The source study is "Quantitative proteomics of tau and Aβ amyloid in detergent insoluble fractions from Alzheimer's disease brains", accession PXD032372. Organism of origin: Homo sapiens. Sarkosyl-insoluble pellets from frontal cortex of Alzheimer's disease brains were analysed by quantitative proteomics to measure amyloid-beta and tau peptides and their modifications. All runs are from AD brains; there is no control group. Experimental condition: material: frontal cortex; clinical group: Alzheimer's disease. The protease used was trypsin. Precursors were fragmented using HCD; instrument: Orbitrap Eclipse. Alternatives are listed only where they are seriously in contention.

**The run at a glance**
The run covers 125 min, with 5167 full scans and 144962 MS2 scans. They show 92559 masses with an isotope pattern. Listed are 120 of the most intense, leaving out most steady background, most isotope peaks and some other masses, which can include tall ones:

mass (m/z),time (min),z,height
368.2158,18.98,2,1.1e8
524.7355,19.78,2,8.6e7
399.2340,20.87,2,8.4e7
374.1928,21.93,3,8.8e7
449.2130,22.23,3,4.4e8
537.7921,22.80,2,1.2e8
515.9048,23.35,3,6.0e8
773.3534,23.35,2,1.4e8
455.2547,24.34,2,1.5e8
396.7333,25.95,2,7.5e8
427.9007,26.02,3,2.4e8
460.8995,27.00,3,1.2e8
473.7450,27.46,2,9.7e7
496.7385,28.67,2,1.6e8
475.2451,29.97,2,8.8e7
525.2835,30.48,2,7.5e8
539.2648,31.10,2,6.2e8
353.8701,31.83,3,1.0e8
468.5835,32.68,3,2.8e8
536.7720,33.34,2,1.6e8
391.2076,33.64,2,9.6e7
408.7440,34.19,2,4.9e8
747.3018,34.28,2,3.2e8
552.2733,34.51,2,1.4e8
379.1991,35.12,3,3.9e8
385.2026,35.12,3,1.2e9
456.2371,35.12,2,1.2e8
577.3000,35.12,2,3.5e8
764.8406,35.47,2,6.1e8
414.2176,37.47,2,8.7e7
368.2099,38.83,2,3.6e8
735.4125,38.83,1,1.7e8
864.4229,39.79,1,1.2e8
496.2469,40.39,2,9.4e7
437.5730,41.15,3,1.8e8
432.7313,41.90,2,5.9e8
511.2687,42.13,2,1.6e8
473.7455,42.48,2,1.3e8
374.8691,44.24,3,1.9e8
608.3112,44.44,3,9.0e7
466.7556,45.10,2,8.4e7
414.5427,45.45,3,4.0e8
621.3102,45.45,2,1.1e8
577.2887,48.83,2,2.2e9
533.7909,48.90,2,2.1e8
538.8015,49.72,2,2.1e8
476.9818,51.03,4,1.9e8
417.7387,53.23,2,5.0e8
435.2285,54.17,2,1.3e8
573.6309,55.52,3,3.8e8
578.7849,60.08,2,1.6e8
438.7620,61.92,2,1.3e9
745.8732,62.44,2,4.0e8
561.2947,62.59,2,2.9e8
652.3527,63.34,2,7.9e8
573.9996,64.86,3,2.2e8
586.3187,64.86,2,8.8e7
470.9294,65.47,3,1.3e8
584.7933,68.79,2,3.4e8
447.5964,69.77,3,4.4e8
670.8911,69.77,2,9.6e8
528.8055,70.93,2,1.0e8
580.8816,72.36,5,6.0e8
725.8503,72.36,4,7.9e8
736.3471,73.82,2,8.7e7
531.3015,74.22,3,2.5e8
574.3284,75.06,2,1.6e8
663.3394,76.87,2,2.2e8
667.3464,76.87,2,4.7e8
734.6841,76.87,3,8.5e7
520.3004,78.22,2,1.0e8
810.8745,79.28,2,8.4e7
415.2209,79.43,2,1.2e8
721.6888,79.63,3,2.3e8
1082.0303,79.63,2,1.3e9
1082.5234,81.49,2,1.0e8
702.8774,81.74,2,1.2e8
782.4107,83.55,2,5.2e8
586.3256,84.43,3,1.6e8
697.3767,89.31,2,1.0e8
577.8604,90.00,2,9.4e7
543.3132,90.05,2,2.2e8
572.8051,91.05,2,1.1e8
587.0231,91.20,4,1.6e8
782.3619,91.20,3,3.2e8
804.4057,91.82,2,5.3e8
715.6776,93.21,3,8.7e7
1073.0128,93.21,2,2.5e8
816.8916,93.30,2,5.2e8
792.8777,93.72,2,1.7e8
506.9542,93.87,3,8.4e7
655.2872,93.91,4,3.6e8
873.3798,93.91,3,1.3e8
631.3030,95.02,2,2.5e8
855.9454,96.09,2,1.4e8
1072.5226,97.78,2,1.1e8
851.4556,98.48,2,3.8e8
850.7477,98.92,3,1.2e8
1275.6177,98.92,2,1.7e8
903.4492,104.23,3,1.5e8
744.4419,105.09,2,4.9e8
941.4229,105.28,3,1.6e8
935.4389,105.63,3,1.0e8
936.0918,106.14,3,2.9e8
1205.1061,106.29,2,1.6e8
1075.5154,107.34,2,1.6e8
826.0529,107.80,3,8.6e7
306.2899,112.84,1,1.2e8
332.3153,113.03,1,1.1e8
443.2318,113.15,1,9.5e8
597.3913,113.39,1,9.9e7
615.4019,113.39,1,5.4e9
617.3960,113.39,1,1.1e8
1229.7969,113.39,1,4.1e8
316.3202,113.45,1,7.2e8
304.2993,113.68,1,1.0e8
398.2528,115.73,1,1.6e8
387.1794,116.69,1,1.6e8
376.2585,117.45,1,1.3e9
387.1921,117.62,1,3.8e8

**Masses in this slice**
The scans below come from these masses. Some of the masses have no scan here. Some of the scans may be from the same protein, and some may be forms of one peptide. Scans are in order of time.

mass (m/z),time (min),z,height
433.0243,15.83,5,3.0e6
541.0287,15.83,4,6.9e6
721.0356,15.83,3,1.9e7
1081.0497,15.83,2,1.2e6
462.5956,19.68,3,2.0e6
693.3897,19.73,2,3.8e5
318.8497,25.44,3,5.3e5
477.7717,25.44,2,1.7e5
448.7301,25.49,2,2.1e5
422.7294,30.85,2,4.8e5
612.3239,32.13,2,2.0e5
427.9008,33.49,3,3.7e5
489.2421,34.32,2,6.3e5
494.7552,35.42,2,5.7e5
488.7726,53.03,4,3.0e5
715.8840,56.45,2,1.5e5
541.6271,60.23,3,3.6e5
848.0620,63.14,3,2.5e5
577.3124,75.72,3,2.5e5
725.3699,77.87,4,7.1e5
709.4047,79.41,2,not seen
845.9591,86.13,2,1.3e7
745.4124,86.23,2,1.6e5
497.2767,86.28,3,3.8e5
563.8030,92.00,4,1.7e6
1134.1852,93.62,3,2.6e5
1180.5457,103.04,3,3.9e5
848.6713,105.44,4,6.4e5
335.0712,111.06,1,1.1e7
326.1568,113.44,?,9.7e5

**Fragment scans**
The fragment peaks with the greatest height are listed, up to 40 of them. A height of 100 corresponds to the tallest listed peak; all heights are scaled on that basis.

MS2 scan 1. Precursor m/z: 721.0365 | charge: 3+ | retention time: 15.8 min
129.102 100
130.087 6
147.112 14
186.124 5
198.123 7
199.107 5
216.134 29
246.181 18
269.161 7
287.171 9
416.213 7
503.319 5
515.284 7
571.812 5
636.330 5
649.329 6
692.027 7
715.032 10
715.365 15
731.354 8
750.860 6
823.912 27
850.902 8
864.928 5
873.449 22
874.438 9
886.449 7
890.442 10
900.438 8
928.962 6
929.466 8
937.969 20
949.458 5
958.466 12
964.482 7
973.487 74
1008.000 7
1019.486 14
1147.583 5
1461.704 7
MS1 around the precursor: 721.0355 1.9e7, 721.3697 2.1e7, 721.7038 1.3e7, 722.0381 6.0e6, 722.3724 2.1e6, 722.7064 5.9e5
Labelled peaks:
y1 +K 147.112
y4 +KLD 503.319
b18(2+) 1008.000
y1-18 129.102
y1-17 130.087
precursor-18(3+) 715.032
precursor-17(3+) 715.365
ID: QLQESQTSGDVKVEEKLDK
ID confidence: weak
Source protein: Dystonin (DST, Q03001), if the peptide is right

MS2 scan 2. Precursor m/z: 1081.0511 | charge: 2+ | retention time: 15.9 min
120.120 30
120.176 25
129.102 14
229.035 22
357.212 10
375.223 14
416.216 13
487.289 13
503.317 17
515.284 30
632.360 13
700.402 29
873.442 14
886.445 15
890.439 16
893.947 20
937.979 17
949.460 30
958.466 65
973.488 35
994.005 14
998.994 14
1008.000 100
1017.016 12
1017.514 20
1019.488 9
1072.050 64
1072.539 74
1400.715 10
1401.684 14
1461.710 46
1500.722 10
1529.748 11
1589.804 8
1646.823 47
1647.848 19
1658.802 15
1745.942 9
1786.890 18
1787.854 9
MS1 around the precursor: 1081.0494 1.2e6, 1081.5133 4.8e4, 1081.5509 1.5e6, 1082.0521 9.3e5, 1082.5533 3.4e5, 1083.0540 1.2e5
Labelled peaks:
y3 +LDK 375.223
y4 +K 503.317
y5 +E 632.360
y18(2+) 1017.016
b13 1400.715
b14 +E 1529.748
b15 +E 1658.802
b16 +K 1786.890
b16(2+) 893.947
b18(2+) +LD 1008.000
y1-18 129.102
y3-18 357.212
b18-18(2+) 998.994
precursor-18(2+) 1072.050
precursor-17(2+) 1072.539
y18(2+) M+1 1017.514
ID: QLQESQTSGDVKVEEKLDK
ID confidence: strong
Source protein: Dystonin (DST, Q03001)

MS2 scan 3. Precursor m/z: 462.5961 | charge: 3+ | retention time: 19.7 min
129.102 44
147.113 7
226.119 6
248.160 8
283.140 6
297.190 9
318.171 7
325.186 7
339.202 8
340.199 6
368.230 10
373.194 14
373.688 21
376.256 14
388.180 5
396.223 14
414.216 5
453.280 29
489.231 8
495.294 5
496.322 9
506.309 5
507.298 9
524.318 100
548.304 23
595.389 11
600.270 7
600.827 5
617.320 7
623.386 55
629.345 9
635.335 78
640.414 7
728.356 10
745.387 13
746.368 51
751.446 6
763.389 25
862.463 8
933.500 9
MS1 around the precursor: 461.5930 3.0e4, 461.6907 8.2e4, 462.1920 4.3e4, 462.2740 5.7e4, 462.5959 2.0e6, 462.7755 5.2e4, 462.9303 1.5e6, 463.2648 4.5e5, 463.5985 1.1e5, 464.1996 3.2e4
Labelled peaks:
y1 +K 147.113
y2 +T 248.160
y3 +K 376.256
y5 +GD 548.304
y6 +S 635.335
y6(2+) 318.171
y7 +Q 763.389
y8 +V 862.463
y9 +A 933.500
y12(2+) +PGL 600.827
y13(2+) +G 629.345
b4 340.199
b5 +L 453.280
b6 +A 524.318
b7 +V 623.386
b8 +Q 751.446
y1-18 129.102
y6-18 617.320
y7-18 745.387
y7-17 746.368
y7-18(2+) 373.194
y7-17(2+) 373.688
b6-18 506.309
b6-17 507.298
a6 496.322
a7 595.389
internal GPGL 325.186
internal PGLA 339.202
internal SGDK 388.180
ID: KGPGLAVQSGDKTK
ID confidence: very strong
Source protein: RNA-binding protein 14 (RBM14, Q96PK6)

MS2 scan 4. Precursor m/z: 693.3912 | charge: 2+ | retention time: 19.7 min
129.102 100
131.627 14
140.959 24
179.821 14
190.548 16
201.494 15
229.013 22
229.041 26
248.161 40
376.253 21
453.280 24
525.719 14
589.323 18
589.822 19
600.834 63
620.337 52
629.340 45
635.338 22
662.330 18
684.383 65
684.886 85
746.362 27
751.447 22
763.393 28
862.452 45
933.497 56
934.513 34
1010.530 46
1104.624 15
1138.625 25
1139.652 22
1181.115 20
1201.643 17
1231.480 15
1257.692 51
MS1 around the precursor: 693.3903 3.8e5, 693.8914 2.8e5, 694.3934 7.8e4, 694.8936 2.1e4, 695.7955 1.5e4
The same neutral mass as scan 3, at another charge and at about the same time. Recurring here: scan 3's y2, y3, y6, y7, y8, y9, y12(2+) and y13(2+).
Labelled peaks:
y2 +TK 248.161
y3 +K 376.253
y6 +SGD 635.338
y7 +Q 763.393
y8 +V 862.452
y9 +A 933.497
y12(2+) +PGL 600.834
y13 +G 1257.692
y13(2+) 629.340
b5 453.280
b8 +AVQ 751.447
b11 +SGD 1010.530
b12 +K 1138.625
b13(2+) +T 620.337
y1-18 129.102
y7-17 746.362
precursor-18(2+) 684.383
precursor-17(2+) 684.886
ID: KGPGLAVQSGDKTK
ID confidence: very strong
Source protein: RNA-binding protein 14 (RBM14, Q96PK6)

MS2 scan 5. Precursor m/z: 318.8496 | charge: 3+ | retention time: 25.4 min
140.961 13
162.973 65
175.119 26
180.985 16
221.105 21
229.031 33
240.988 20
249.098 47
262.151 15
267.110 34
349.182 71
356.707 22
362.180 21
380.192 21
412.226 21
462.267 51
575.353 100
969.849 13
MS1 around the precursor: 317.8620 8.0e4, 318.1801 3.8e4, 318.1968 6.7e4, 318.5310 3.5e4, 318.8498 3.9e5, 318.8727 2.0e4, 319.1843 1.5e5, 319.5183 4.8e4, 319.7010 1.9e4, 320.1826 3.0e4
Labelled peaks:
y1 +R 175.119
y2 +S 262.151
y3 +S 349.182
y4 +I 462.267
y5 +L 575.353
y6(2+) +H 356.707
b3 +IEH 380.192
y7-18(2+) 412.226
b3-18 362.180
internal EH-18 249.098
internal EH 267.110
ID: IEHLISSR
ID confidence: very strong
Source protein: Rho GTPase-activating protein 35 (ARHGAP35, Q9NRY4)

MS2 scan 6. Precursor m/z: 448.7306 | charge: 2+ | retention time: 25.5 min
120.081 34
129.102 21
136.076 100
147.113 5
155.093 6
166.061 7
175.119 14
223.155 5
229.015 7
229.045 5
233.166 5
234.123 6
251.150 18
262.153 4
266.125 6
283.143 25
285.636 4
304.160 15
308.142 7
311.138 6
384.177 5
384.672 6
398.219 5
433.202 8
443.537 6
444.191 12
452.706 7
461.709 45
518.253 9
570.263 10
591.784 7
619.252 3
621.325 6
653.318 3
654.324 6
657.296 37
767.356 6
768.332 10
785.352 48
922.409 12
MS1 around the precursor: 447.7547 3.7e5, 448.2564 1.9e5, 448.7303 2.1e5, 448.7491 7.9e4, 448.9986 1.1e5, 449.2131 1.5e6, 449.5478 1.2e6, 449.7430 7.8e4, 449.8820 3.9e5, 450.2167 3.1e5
Labelled peaks: none
ID: not identified
Seems to contain ions of: YFLHQSHEER, charge 3, m/z 449.21; its peaks: y1 175.119, y2 304.160, b2 311.138, y3 433.202, y4 570.263, y5 657.296, y6 785.352, y7 922.409

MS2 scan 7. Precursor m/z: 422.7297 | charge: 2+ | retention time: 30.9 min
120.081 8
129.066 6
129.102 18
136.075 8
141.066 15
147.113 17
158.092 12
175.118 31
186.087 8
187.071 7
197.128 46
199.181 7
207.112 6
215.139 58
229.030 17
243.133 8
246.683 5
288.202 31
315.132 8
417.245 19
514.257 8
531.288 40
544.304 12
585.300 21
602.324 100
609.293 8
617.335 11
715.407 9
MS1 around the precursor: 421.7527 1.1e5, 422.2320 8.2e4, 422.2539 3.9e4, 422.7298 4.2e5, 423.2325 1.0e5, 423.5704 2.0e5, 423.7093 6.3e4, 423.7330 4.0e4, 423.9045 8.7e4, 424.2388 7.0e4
Labelled peaks:
y1 +R 175.118
y2 +I 288.202
y3 +E 417.245
y4 +N 531.288
y5 +A 602.324
y6 +L 715.407
b2 +EL 243.133
y1-17 158.092
y4-17 514.257
y5-17 585.300
a2 215.139
internal AN 186.087
ID: ELANEIR
ID confidence: very strong
Source protein: Rho GTPase-activating protein 35 (ARHGAP35, Q9NRY4) (or a close relative)

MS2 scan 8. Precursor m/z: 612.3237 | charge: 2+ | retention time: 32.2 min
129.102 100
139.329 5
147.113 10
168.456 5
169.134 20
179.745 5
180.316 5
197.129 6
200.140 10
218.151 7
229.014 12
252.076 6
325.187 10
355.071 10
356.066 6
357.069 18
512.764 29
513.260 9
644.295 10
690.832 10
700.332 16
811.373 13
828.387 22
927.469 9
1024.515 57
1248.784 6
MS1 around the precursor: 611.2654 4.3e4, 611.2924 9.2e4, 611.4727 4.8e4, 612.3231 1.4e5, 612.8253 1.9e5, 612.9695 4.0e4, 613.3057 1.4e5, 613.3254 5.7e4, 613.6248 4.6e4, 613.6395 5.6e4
Labelled peaks:
y1 +K 147.113
y2 +A 218.151
y6 700.332
y7 +Q 828.387
y8 +V 927.469
y9 +P 1024.515
y9(2+) 512.764
b2 +AK 200.140
y1-18 129.102
y7-17 811.373
internal PV-28 169.134
internal PV 197.129
internal PVQ 325.187
ID: AKPVQGFDYAK
ID confidence: very strong
Source protein: UPF0606 protein KIAA1549L (KIAA1549L, Q6ZVL6)

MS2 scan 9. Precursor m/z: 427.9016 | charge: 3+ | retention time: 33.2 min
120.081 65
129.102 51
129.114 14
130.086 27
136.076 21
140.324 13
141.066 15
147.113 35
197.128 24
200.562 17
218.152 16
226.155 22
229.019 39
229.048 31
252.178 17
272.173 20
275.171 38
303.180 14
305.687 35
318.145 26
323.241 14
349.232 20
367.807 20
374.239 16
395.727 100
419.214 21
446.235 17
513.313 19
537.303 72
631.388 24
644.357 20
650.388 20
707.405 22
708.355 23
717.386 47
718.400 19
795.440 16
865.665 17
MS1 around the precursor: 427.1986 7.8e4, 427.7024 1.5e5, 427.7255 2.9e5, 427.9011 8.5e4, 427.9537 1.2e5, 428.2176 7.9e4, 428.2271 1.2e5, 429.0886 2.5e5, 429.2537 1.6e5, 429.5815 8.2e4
Labelled peaks:
y1 +K 147.113
y2 +A 218.152
y3 +G 275.171
y4 +V 374.239
y5 +Y 537.303
y6 +I 650.388
y7 +G 707.405
y1-18 129.102
y1-17 130.086
y8-17(2+) 419.214
internal M(ox)GI 318.145
immonium R 129.114
immonium Y 136.076
ID: AVTRM(ox)GIYVGAK
ID confidence: strong
Source protein: ATP-dependent 6-phosphofructokinase, liver type (PFKL, P17858)

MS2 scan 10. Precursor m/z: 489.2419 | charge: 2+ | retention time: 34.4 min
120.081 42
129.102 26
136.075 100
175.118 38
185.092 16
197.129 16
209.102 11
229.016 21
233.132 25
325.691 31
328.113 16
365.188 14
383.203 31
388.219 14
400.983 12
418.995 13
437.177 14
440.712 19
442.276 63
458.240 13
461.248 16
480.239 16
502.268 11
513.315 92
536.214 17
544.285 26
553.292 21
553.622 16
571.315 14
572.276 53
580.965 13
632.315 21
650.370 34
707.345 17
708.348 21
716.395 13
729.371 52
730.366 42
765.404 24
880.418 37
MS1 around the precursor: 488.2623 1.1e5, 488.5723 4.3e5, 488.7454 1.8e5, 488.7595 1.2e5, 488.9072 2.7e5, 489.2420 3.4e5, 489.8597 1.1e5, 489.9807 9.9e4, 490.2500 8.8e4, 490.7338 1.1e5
Labelled peaks:
y1 +R 175.118
y4 +GPI 442.276
y5 +A 513.315
y6 +H 650.370
y6(2+) 325.691
y7 +D 765.404
y7(2+) 383.203
y8 +D 880.418
y8(2+) 440.712
b3 +PDD 328.113
b5 +HA 536.214
a2 185.092
precursor-18(2+) 480.239
ID: PDDHAGPIR
ID confidence: very strong
Source protein: Alanyl-tRNA editing protein Aarsd1 (AARSD1, Q9BTE6)

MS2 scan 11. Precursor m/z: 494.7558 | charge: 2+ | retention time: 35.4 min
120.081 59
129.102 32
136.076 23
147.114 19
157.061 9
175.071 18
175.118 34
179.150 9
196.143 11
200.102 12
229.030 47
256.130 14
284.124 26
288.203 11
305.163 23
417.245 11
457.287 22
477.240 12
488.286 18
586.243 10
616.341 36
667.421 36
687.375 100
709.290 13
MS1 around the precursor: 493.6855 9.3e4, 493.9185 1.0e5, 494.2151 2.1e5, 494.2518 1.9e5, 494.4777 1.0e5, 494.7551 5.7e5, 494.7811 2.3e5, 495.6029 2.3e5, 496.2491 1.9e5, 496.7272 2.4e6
Labelled peaks:
y1 +R 175.118
y2 +L 288.203
y3 +E 417.245
y4 +A 488.286
y5 +Q 616.341
y6 +A 687.375
b3-18 284.124
a2 175.071
internal AQ 200.102
ID: DSVAQAELR
ID confidence: very strong
Source protein: Leucine-rich repeat-containing protein 14 (LRRC14, Q15048)

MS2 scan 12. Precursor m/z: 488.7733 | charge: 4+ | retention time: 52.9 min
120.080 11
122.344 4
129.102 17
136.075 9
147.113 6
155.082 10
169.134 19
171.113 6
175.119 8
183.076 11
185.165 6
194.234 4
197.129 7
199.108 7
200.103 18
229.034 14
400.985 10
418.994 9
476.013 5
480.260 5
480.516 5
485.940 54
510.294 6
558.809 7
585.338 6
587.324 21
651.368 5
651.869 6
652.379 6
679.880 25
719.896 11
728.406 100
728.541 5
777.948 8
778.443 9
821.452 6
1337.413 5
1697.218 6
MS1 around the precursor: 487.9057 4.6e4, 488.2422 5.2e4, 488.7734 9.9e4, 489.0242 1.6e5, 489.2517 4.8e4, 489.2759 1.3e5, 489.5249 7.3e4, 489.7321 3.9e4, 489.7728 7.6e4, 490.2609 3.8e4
Labelled peaks:
y1 +R 175.119
y9(2+) 558.809
y10(2+) +G 587.324
y11(2+) +K 651.368
y12(2+) +G 679.880
y13(2+) +P 728.406
y13(3+) 485.940
y14(2+) +V 777.948
b2 +AQ 200.103
y13-17(2+) 719.896
b2-17 183.076
internal PG 155.082
internal PV-28 169.134
internal TP-28 171.113
internal PV 197.129
internal TP 199.108
immonium F 120.080
y11(2+) M+1 651.869
y14(2+) M+1 778.443
ID: AQTPVPGKGPFGREELLR
ID confidence: very strong
Source protein: Rho guanine nucleotide exchange factor 2 (ARHGEF2, Q92974)

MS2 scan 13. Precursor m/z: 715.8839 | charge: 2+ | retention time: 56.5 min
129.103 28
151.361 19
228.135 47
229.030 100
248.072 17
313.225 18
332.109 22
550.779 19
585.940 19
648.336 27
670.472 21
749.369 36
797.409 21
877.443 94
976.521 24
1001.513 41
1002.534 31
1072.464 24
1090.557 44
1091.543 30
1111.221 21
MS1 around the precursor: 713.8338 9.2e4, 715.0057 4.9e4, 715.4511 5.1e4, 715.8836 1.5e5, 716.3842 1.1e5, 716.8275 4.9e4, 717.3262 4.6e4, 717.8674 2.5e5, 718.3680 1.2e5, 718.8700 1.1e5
Labelled peaks:
y6 648.336
y7 +T 749.369
y8 +Q 877.443
y9 +V 976.521
y10 +N 1090.557
b3 +IGG 228.135
ID: IGGLNVQTSESGLR
ID confidence: strong
Source protein: Heterogeneous nuclear ribonucleoprotein A0 (HNRNPA0, Q13151)

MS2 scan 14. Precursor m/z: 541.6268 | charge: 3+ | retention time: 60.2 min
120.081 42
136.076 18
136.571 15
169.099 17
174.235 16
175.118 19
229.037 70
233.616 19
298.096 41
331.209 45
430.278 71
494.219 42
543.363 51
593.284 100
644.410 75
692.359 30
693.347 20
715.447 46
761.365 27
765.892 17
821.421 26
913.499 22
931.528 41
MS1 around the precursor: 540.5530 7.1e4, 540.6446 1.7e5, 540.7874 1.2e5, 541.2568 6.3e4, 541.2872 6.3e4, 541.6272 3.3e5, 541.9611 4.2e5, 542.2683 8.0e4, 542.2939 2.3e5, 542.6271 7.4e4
Labelled peaks:
y1 +R 175.118
y3 +GV 331.209
y4 +V 430.278
y5 +I 543.363
y6 +T 644.410
y7 +A 715.447
y9 +SE 931.528
b2 +HC(cam) 298.096
b4 +PV 494.219
b5 +V 593.284
b6 +V 692.359
y9-18 913.499
ID: HC(cam)PVVVSEATIVGVR
ID confidence: very strong
Source protein: Breakpoint cluster region protein (BCR, P11274)

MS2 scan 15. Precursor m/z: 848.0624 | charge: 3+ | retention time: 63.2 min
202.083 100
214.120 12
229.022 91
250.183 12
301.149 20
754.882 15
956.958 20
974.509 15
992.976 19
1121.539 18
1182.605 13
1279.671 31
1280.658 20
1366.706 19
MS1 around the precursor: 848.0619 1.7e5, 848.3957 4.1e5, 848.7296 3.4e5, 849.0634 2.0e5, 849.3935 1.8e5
Labelled peaks:
y9 974.509
y11 +HA 1182.605
y12 +P 1279.671
y13 +S 1366.706
y15(2+) +AA 754.882
y19(2+) 956.958
y22(2+) +EEA 1121.539
b2 +SN 202.083
b3 +V 301.149
internal NV 214.120
ID: SNVEEADAAM(ox)AASPHAVDGNTVELK
ID confidence: strong
Source protein: Heterogeneous nuclear ribonucleoprotein A0 (HNRNPA0, Q13151)

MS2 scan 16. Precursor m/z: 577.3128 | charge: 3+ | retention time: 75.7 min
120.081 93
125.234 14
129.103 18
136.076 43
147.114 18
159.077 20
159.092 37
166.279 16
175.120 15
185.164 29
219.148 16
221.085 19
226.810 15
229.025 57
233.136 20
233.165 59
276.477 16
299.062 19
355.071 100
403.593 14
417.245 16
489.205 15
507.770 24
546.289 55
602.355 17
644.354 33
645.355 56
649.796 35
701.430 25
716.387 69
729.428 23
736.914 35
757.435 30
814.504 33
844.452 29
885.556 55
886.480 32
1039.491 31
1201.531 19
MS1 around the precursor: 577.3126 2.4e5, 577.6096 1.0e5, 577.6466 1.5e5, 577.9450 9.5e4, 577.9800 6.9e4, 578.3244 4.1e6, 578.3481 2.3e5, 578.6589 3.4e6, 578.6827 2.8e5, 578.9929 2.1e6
Labelled peaks:
y1 +R 175.120
y3 +EI 417.245
y4 +E 546.289
y5 +V 645.355
y6 +A 716.387
y7 +Q 844.452
b6 644.354
b7 +I 757.435
b8 +E 886.480
b9(2+) +Q 507.770
a2 219.148
immonium F 120.081
ID: VFRPGSIEQAVEEIR
ID confidence: very strong
Source protein: Tumor protein p63-regulated gene 1-like protein (TPRG1L, Q5T0D9)

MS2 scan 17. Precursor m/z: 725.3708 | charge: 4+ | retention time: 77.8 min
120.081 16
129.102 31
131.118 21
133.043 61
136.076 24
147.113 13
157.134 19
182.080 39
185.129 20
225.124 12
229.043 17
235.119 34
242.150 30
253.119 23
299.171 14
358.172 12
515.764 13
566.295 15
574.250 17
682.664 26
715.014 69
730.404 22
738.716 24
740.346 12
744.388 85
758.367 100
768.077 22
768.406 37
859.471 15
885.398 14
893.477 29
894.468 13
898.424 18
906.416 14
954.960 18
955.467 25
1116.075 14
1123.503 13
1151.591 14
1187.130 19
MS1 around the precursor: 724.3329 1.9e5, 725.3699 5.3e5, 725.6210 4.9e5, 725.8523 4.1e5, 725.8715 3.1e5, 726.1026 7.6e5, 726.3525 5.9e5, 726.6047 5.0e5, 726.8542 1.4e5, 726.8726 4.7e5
Labelled peaks: none
ID: unidentified

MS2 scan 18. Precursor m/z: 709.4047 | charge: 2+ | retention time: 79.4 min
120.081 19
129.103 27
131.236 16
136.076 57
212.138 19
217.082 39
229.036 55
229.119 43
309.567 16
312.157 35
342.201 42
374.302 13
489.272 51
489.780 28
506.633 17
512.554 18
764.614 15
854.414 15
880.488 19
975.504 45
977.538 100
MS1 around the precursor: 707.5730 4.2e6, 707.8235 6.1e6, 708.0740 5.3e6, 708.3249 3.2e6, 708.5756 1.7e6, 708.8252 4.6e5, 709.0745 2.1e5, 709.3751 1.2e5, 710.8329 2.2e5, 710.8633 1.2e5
Labelled peaks:
y8 880.488
y9 +P 977.538
y9(2+) 489.272
b2 +VE 229.119
b3 +L 342.201
ID: VELVPPTPAEIPR
ID confidence: strong
Source protein: ATP synthase subunit g 2, mitochondrial (ATP5MGL, Q7Z4Y8) (or a close relative)

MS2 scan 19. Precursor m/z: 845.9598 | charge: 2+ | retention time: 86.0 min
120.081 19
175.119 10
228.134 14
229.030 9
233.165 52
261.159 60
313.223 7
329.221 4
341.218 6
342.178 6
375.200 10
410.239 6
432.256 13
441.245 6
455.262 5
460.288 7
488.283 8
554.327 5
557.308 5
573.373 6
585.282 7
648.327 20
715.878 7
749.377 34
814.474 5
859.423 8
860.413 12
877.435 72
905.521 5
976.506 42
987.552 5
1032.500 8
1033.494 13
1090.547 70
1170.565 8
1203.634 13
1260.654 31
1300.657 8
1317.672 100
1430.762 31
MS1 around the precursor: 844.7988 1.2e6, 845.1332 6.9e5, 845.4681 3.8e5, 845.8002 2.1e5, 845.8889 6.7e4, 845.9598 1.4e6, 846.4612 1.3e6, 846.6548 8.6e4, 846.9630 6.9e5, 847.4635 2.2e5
Relative to scan 13, this peptide measures about 260.15 Da heavier. Shared peaks include that scan's y6, y7, y8, y9 and y10. Shifted by that mass: that scan's b3 to 488.283 (b5 here).
Labelled peaks:
y1 +R 175.119
y4 +SGL 432.256
y6 +SE 648.327
y7 +T 749.377
y8 +Q 877.435
y9 +V 976.506
y10 +N 1090.547
y11 +L 1203.634
y12 +G 1260.654
y13 +G 1317.672
y14 +I 1430.762
y14(2+) 715.878
b2 +LF 261.159
b5 +IGG 488.283
b8 +LNV 814.474
y8-18 859.423
y8-17 860.413
y13-17 1300.657
a2 233.165
a5 460.288
internal LN 228.134
internal IGGL 341.218
internal NVQ 342.178
internal FIGG 375.200
internal LNVQ 455.262
immonium F 120.081
ID: LFIGGLNVQTSESGLR
ID confidence: very strong
Source protein: Heterogeneous nuclear ribonucleoprotein A0 (HNRNPA0, Q13151)

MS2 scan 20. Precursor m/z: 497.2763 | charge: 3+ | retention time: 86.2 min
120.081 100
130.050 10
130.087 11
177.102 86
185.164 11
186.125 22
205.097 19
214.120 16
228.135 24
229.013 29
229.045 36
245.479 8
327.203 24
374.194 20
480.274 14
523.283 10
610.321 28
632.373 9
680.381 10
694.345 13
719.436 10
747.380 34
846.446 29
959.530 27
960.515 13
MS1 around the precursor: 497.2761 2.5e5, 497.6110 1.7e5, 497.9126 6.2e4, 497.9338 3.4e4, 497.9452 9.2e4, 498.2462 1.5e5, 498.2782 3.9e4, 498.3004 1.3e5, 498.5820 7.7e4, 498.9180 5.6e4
Labelled peaks:
y5 523.283
y6 +S 610.321
y7 +H 747.380
y7(2+) 374.194
y8 +V 846.446
y9 +I 959.530
y9(2+) 480.274
b2 +GF 205.097
y1-17 130.087
a2 177.102
internal NV-28 186.125
internal NV 214.120
internal LN 228.135
internal LNV 327.203
immonium F 120.081
ID: GFLNVIVHSATGFK
ID confidence: strong
Source protein: Breakpoint cluster region protein (BCR, P11274)

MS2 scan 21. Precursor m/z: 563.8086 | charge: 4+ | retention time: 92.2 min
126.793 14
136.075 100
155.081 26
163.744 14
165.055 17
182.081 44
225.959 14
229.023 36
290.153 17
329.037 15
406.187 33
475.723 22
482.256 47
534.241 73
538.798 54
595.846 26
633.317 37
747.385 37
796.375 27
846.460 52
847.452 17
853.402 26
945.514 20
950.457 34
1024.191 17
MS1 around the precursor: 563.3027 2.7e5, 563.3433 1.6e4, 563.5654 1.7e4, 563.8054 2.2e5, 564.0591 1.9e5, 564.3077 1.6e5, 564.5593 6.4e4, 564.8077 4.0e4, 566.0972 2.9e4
Labelled peaks:
y3 +AC(cam)R 406.187
y4 +Q 534.241
y5 +V 633.317
y6 +Y 796.375
y7 +G 853.402
y8 +P 950.457
y8(2+) 475.723
b8(2+) 482.256
b9(2+) +L 538.798
b8-18 945.514
internal PG 155.081
immonium Y 136.075
ID: HC(cam)KPLVDILILPGYVQAC(cam)R
ID confidence: strong
Source protein: Claudin-11 (CLDN11, O75508)

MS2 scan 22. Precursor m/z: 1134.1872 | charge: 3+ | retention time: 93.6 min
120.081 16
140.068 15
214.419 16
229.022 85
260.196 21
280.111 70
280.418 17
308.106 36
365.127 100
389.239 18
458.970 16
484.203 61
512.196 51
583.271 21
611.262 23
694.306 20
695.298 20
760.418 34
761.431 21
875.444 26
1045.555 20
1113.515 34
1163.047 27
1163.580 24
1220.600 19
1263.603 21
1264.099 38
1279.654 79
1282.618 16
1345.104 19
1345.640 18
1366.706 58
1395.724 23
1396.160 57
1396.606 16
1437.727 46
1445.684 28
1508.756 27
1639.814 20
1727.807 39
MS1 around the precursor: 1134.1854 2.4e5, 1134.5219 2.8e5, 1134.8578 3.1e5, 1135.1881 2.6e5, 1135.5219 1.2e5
Labelled peaks:
y2 +LK 260.196
y3 +E 389.239
y7 760.418
y8 +D 875.444
y10 +AV 1045.555
y12 +PH 1279.654
y13 +S 1366.706
y14 +A 1437.727
y15 +A 1508.756
y16 +M 1639.814
y22(2+) 1113.515
y23(2+) +V 1163.047
y25(2+) +SN 1263.603
y26(2+) +Y 1345.104
b2 +C(cam)F 308.106
b3 +G 365.127
b4 +F 512.196
b5 +V 611.262
b6-18 694.306
a2 280.111
a4 484.203
a5 583.271
immonium F 120.081
y25(2+) M+1 1264.099
ID: C(cam)FGFVTYSNVEEADAAMAASPHAVDGNTVELK
ID confidence: very strong
Source protein: Heterogeneous nuclear ribonucleoprotein A0 (HNRNPA0, Q13151)

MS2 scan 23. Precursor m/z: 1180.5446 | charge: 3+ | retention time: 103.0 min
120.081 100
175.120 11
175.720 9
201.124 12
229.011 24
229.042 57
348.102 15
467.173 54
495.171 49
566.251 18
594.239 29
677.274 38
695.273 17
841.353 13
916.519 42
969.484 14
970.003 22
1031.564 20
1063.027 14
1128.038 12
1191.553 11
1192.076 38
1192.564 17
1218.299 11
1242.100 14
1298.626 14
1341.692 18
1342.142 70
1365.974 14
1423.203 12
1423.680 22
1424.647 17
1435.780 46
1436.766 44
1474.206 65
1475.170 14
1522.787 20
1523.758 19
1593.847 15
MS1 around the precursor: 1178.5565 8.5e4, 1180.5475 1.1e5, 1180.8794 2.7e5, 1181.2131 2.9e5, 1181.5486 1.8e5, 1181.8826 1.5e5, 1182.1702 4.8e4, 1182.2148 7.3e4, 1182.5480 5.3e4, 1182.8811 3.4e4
Labelled peaks:
y1 +R 175.120
y8 916.519
y9 +D 1031.564
y13 1435.780
y14 +S 1522.787
y15 +A 1593.847
y19(2+) 969.484
y23(2+) 1191.553
b3 +C(pyrocam)FG 348.102
b4 +F 495.171
b5 +V 594.239
b6 +T 695.273
b6-18 677.274
a4 467.173
internal VT 201.124
immonium F 120.081
ID: C(pyrocam)FGFVTYSNVEEADAAMAASPHAVDGNTVELKR
ID confidence: weak
Source protein: Heterogeneous nuclear ribonucleoprotein A0 (HNRNPA0, Q13151), if the peptide is right

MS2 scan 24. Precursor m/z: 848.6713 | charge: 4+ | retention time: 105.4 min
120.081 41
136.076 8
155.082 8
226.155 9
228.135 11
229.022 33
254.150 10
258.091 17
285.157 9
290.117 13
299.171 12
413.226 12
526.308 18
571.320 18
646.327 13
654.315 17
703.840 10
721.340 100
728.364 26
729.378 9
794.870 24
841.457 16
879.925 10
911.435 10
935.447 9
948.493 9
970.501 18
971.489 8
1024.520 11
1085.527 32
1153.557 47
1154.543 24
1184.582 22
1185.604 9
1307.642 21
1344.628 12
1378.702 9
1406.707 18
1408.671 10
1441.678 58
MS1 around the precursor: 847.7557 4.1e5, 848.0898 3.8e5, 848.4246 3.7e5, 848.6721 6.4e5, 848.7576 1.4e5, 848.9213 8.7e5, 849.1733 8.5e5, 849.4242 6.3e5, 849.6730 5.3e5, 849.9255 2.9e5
Labelled peaks:
y3 +HTR 413.226
y4 +I 526.308
y6 +SD 728.364
y7 +L 841.457
y8 +E 970.501
y9 +D 1085.527
y10 +V 1184.582
y11 +C(cam) 1344.628
y12 +P 1441.678
y12(2+) 721.340
y13(2+) +F 794.870
y15(2+) +GL 879.925
b3 +TGM 290.117
b8 911.435
b9 +L 1024.520
b10 +E 1153.557
b12 +PG 1307.642
b12(2+) 654.315
b13 +V 1406.707
b13(2+) 703.840
y16-17(2+) 935.447
a13 1378.702
internal PG 155.082
internal VQ 228.135
internal PGV 254.150
internal PC(cam) 258.091
internal VQG 285.157
internal QGL 299.171
immonium F 120.081
ID: TGMLEELHLEPGVVQGLFPC(cam)VDELSDIHTR
ID confidence: very strong
Source protein: Rho guanine nucleotide exchange factor 2 (ARHGEF2, Q92974)

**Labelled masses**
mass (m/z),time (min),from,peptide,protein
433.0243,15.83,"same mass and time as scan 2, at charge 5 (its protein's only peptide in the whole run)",QLQESQTSGDVKVEEKLDK,DST (rests on one peptide)
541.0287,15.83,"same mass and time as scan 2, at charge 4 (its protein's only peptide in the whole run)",QLQESQTSGDVKVEEKLDK,DST (rests on one peptide)
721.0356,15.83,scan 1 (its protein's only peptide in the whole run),QLQESQTSGDVKVEEKLDK (uncertain),"DST, if the peptide is right (rests on one peptide)"
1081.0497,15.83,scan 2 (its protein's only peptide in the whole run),QLQESQTSGDVKVEEKLDK,DST (rests on one peptide)
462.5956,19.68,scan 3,KGPGLAVQSGDKTK,RBM14
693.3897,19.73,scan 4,KGPGLAVQSGDKTK,RBM14
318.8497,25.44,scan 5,IEHLISSR,ARHGAP35
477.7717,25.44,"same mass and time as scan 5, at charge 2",IEHLISSR,ARHGAP35
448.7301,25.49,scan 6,unknown,-
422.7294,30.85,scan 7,ELANEIR,ARHGAP35 (or a close relative)
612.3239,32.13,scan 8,AKPVQGFDYAK,KIAA1549L
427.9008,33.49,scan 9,AVTRM(ox)GIYVGAK,PFKL
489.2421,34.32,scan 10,PDDHAGPIR,AARSD1
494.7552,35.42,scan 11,DSVAQAELR,LRRC14
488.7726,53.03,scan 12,AQTPVPGKGPFGREELLR,ARHGEF2
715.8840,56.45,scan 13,IGGLNVQTSESGLR,HNRNPA0
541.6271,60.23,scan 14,HC(cam)PVVVSEATIVGVR,BCR
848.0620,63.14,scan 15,SNVEEADAAM(ox)AASPHAVDGNTVELK,HNRNPA0
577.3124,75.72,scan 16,VFRPGSIEQAVEEIR,TPRG1L
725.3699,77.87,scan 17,unknown,-
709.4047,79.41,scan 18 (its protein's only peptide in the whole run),VELVPPTPAEIPR,ATP5MGL (or a close relative) (rests on one peptide)
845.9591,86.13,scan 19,LFIGGLNVQTSESGLR,HNRNPA0
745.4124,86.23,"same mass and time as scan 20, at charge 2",GFLNVIVHSATGFK,BCR
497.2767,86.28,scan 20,GFLNVIVHSATGFK,BCR
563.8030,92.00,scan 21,HC(cam)KPLVDILILPGYVQAC(cam)R,CLDN11
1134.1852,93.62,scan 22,C(cam)FGFVTYSNVEEADAAMAASPHAVDGNTVELK,HNRNPA0
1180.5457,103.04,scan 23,C(pyrocam)FGFVTYSNVEEADAAMAASPHAVDGNTVELKR (only a guess),"HNRNPA0, if the peptide is right"
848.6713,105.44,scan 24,TGMLEELHLEPGVVQGLFPC(cam)VDELSDIHTR,ARHGEF2
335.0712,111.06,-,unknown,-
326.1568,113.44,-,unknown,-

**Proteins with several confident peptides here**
- Scans 5 and 7: 2 peptides of Rho GTPase-activating protein 35 (ARHGAP35, Q9NRY4). These scans cover residues 570-577 and 611-617 of its 1499 residues. 1 of the peptides could also come from a close relative.
- Scans 12 and 24: 2 peptides of Rho guanine nucleotide exchange factor 2 (ARHGEF2, Q92974). These scans cover residues 263-292 and 453-470 of its 986 residues.
- Scans 13, 15, 19 and 22: 4 peptides of Heterogeneous nuclear ribonucleoprotein A0 (HNRNPA0, Q13151). These scans cover residues 9-24 and 49-80 of its 305 residues. Scan 23 may belong here too.
- Scans 14 and 20: 2 peptides of Breakpoint cluster region protein (BCR, P11274). These scans cover residues 394-408 and 911-924 of its 1271 residues.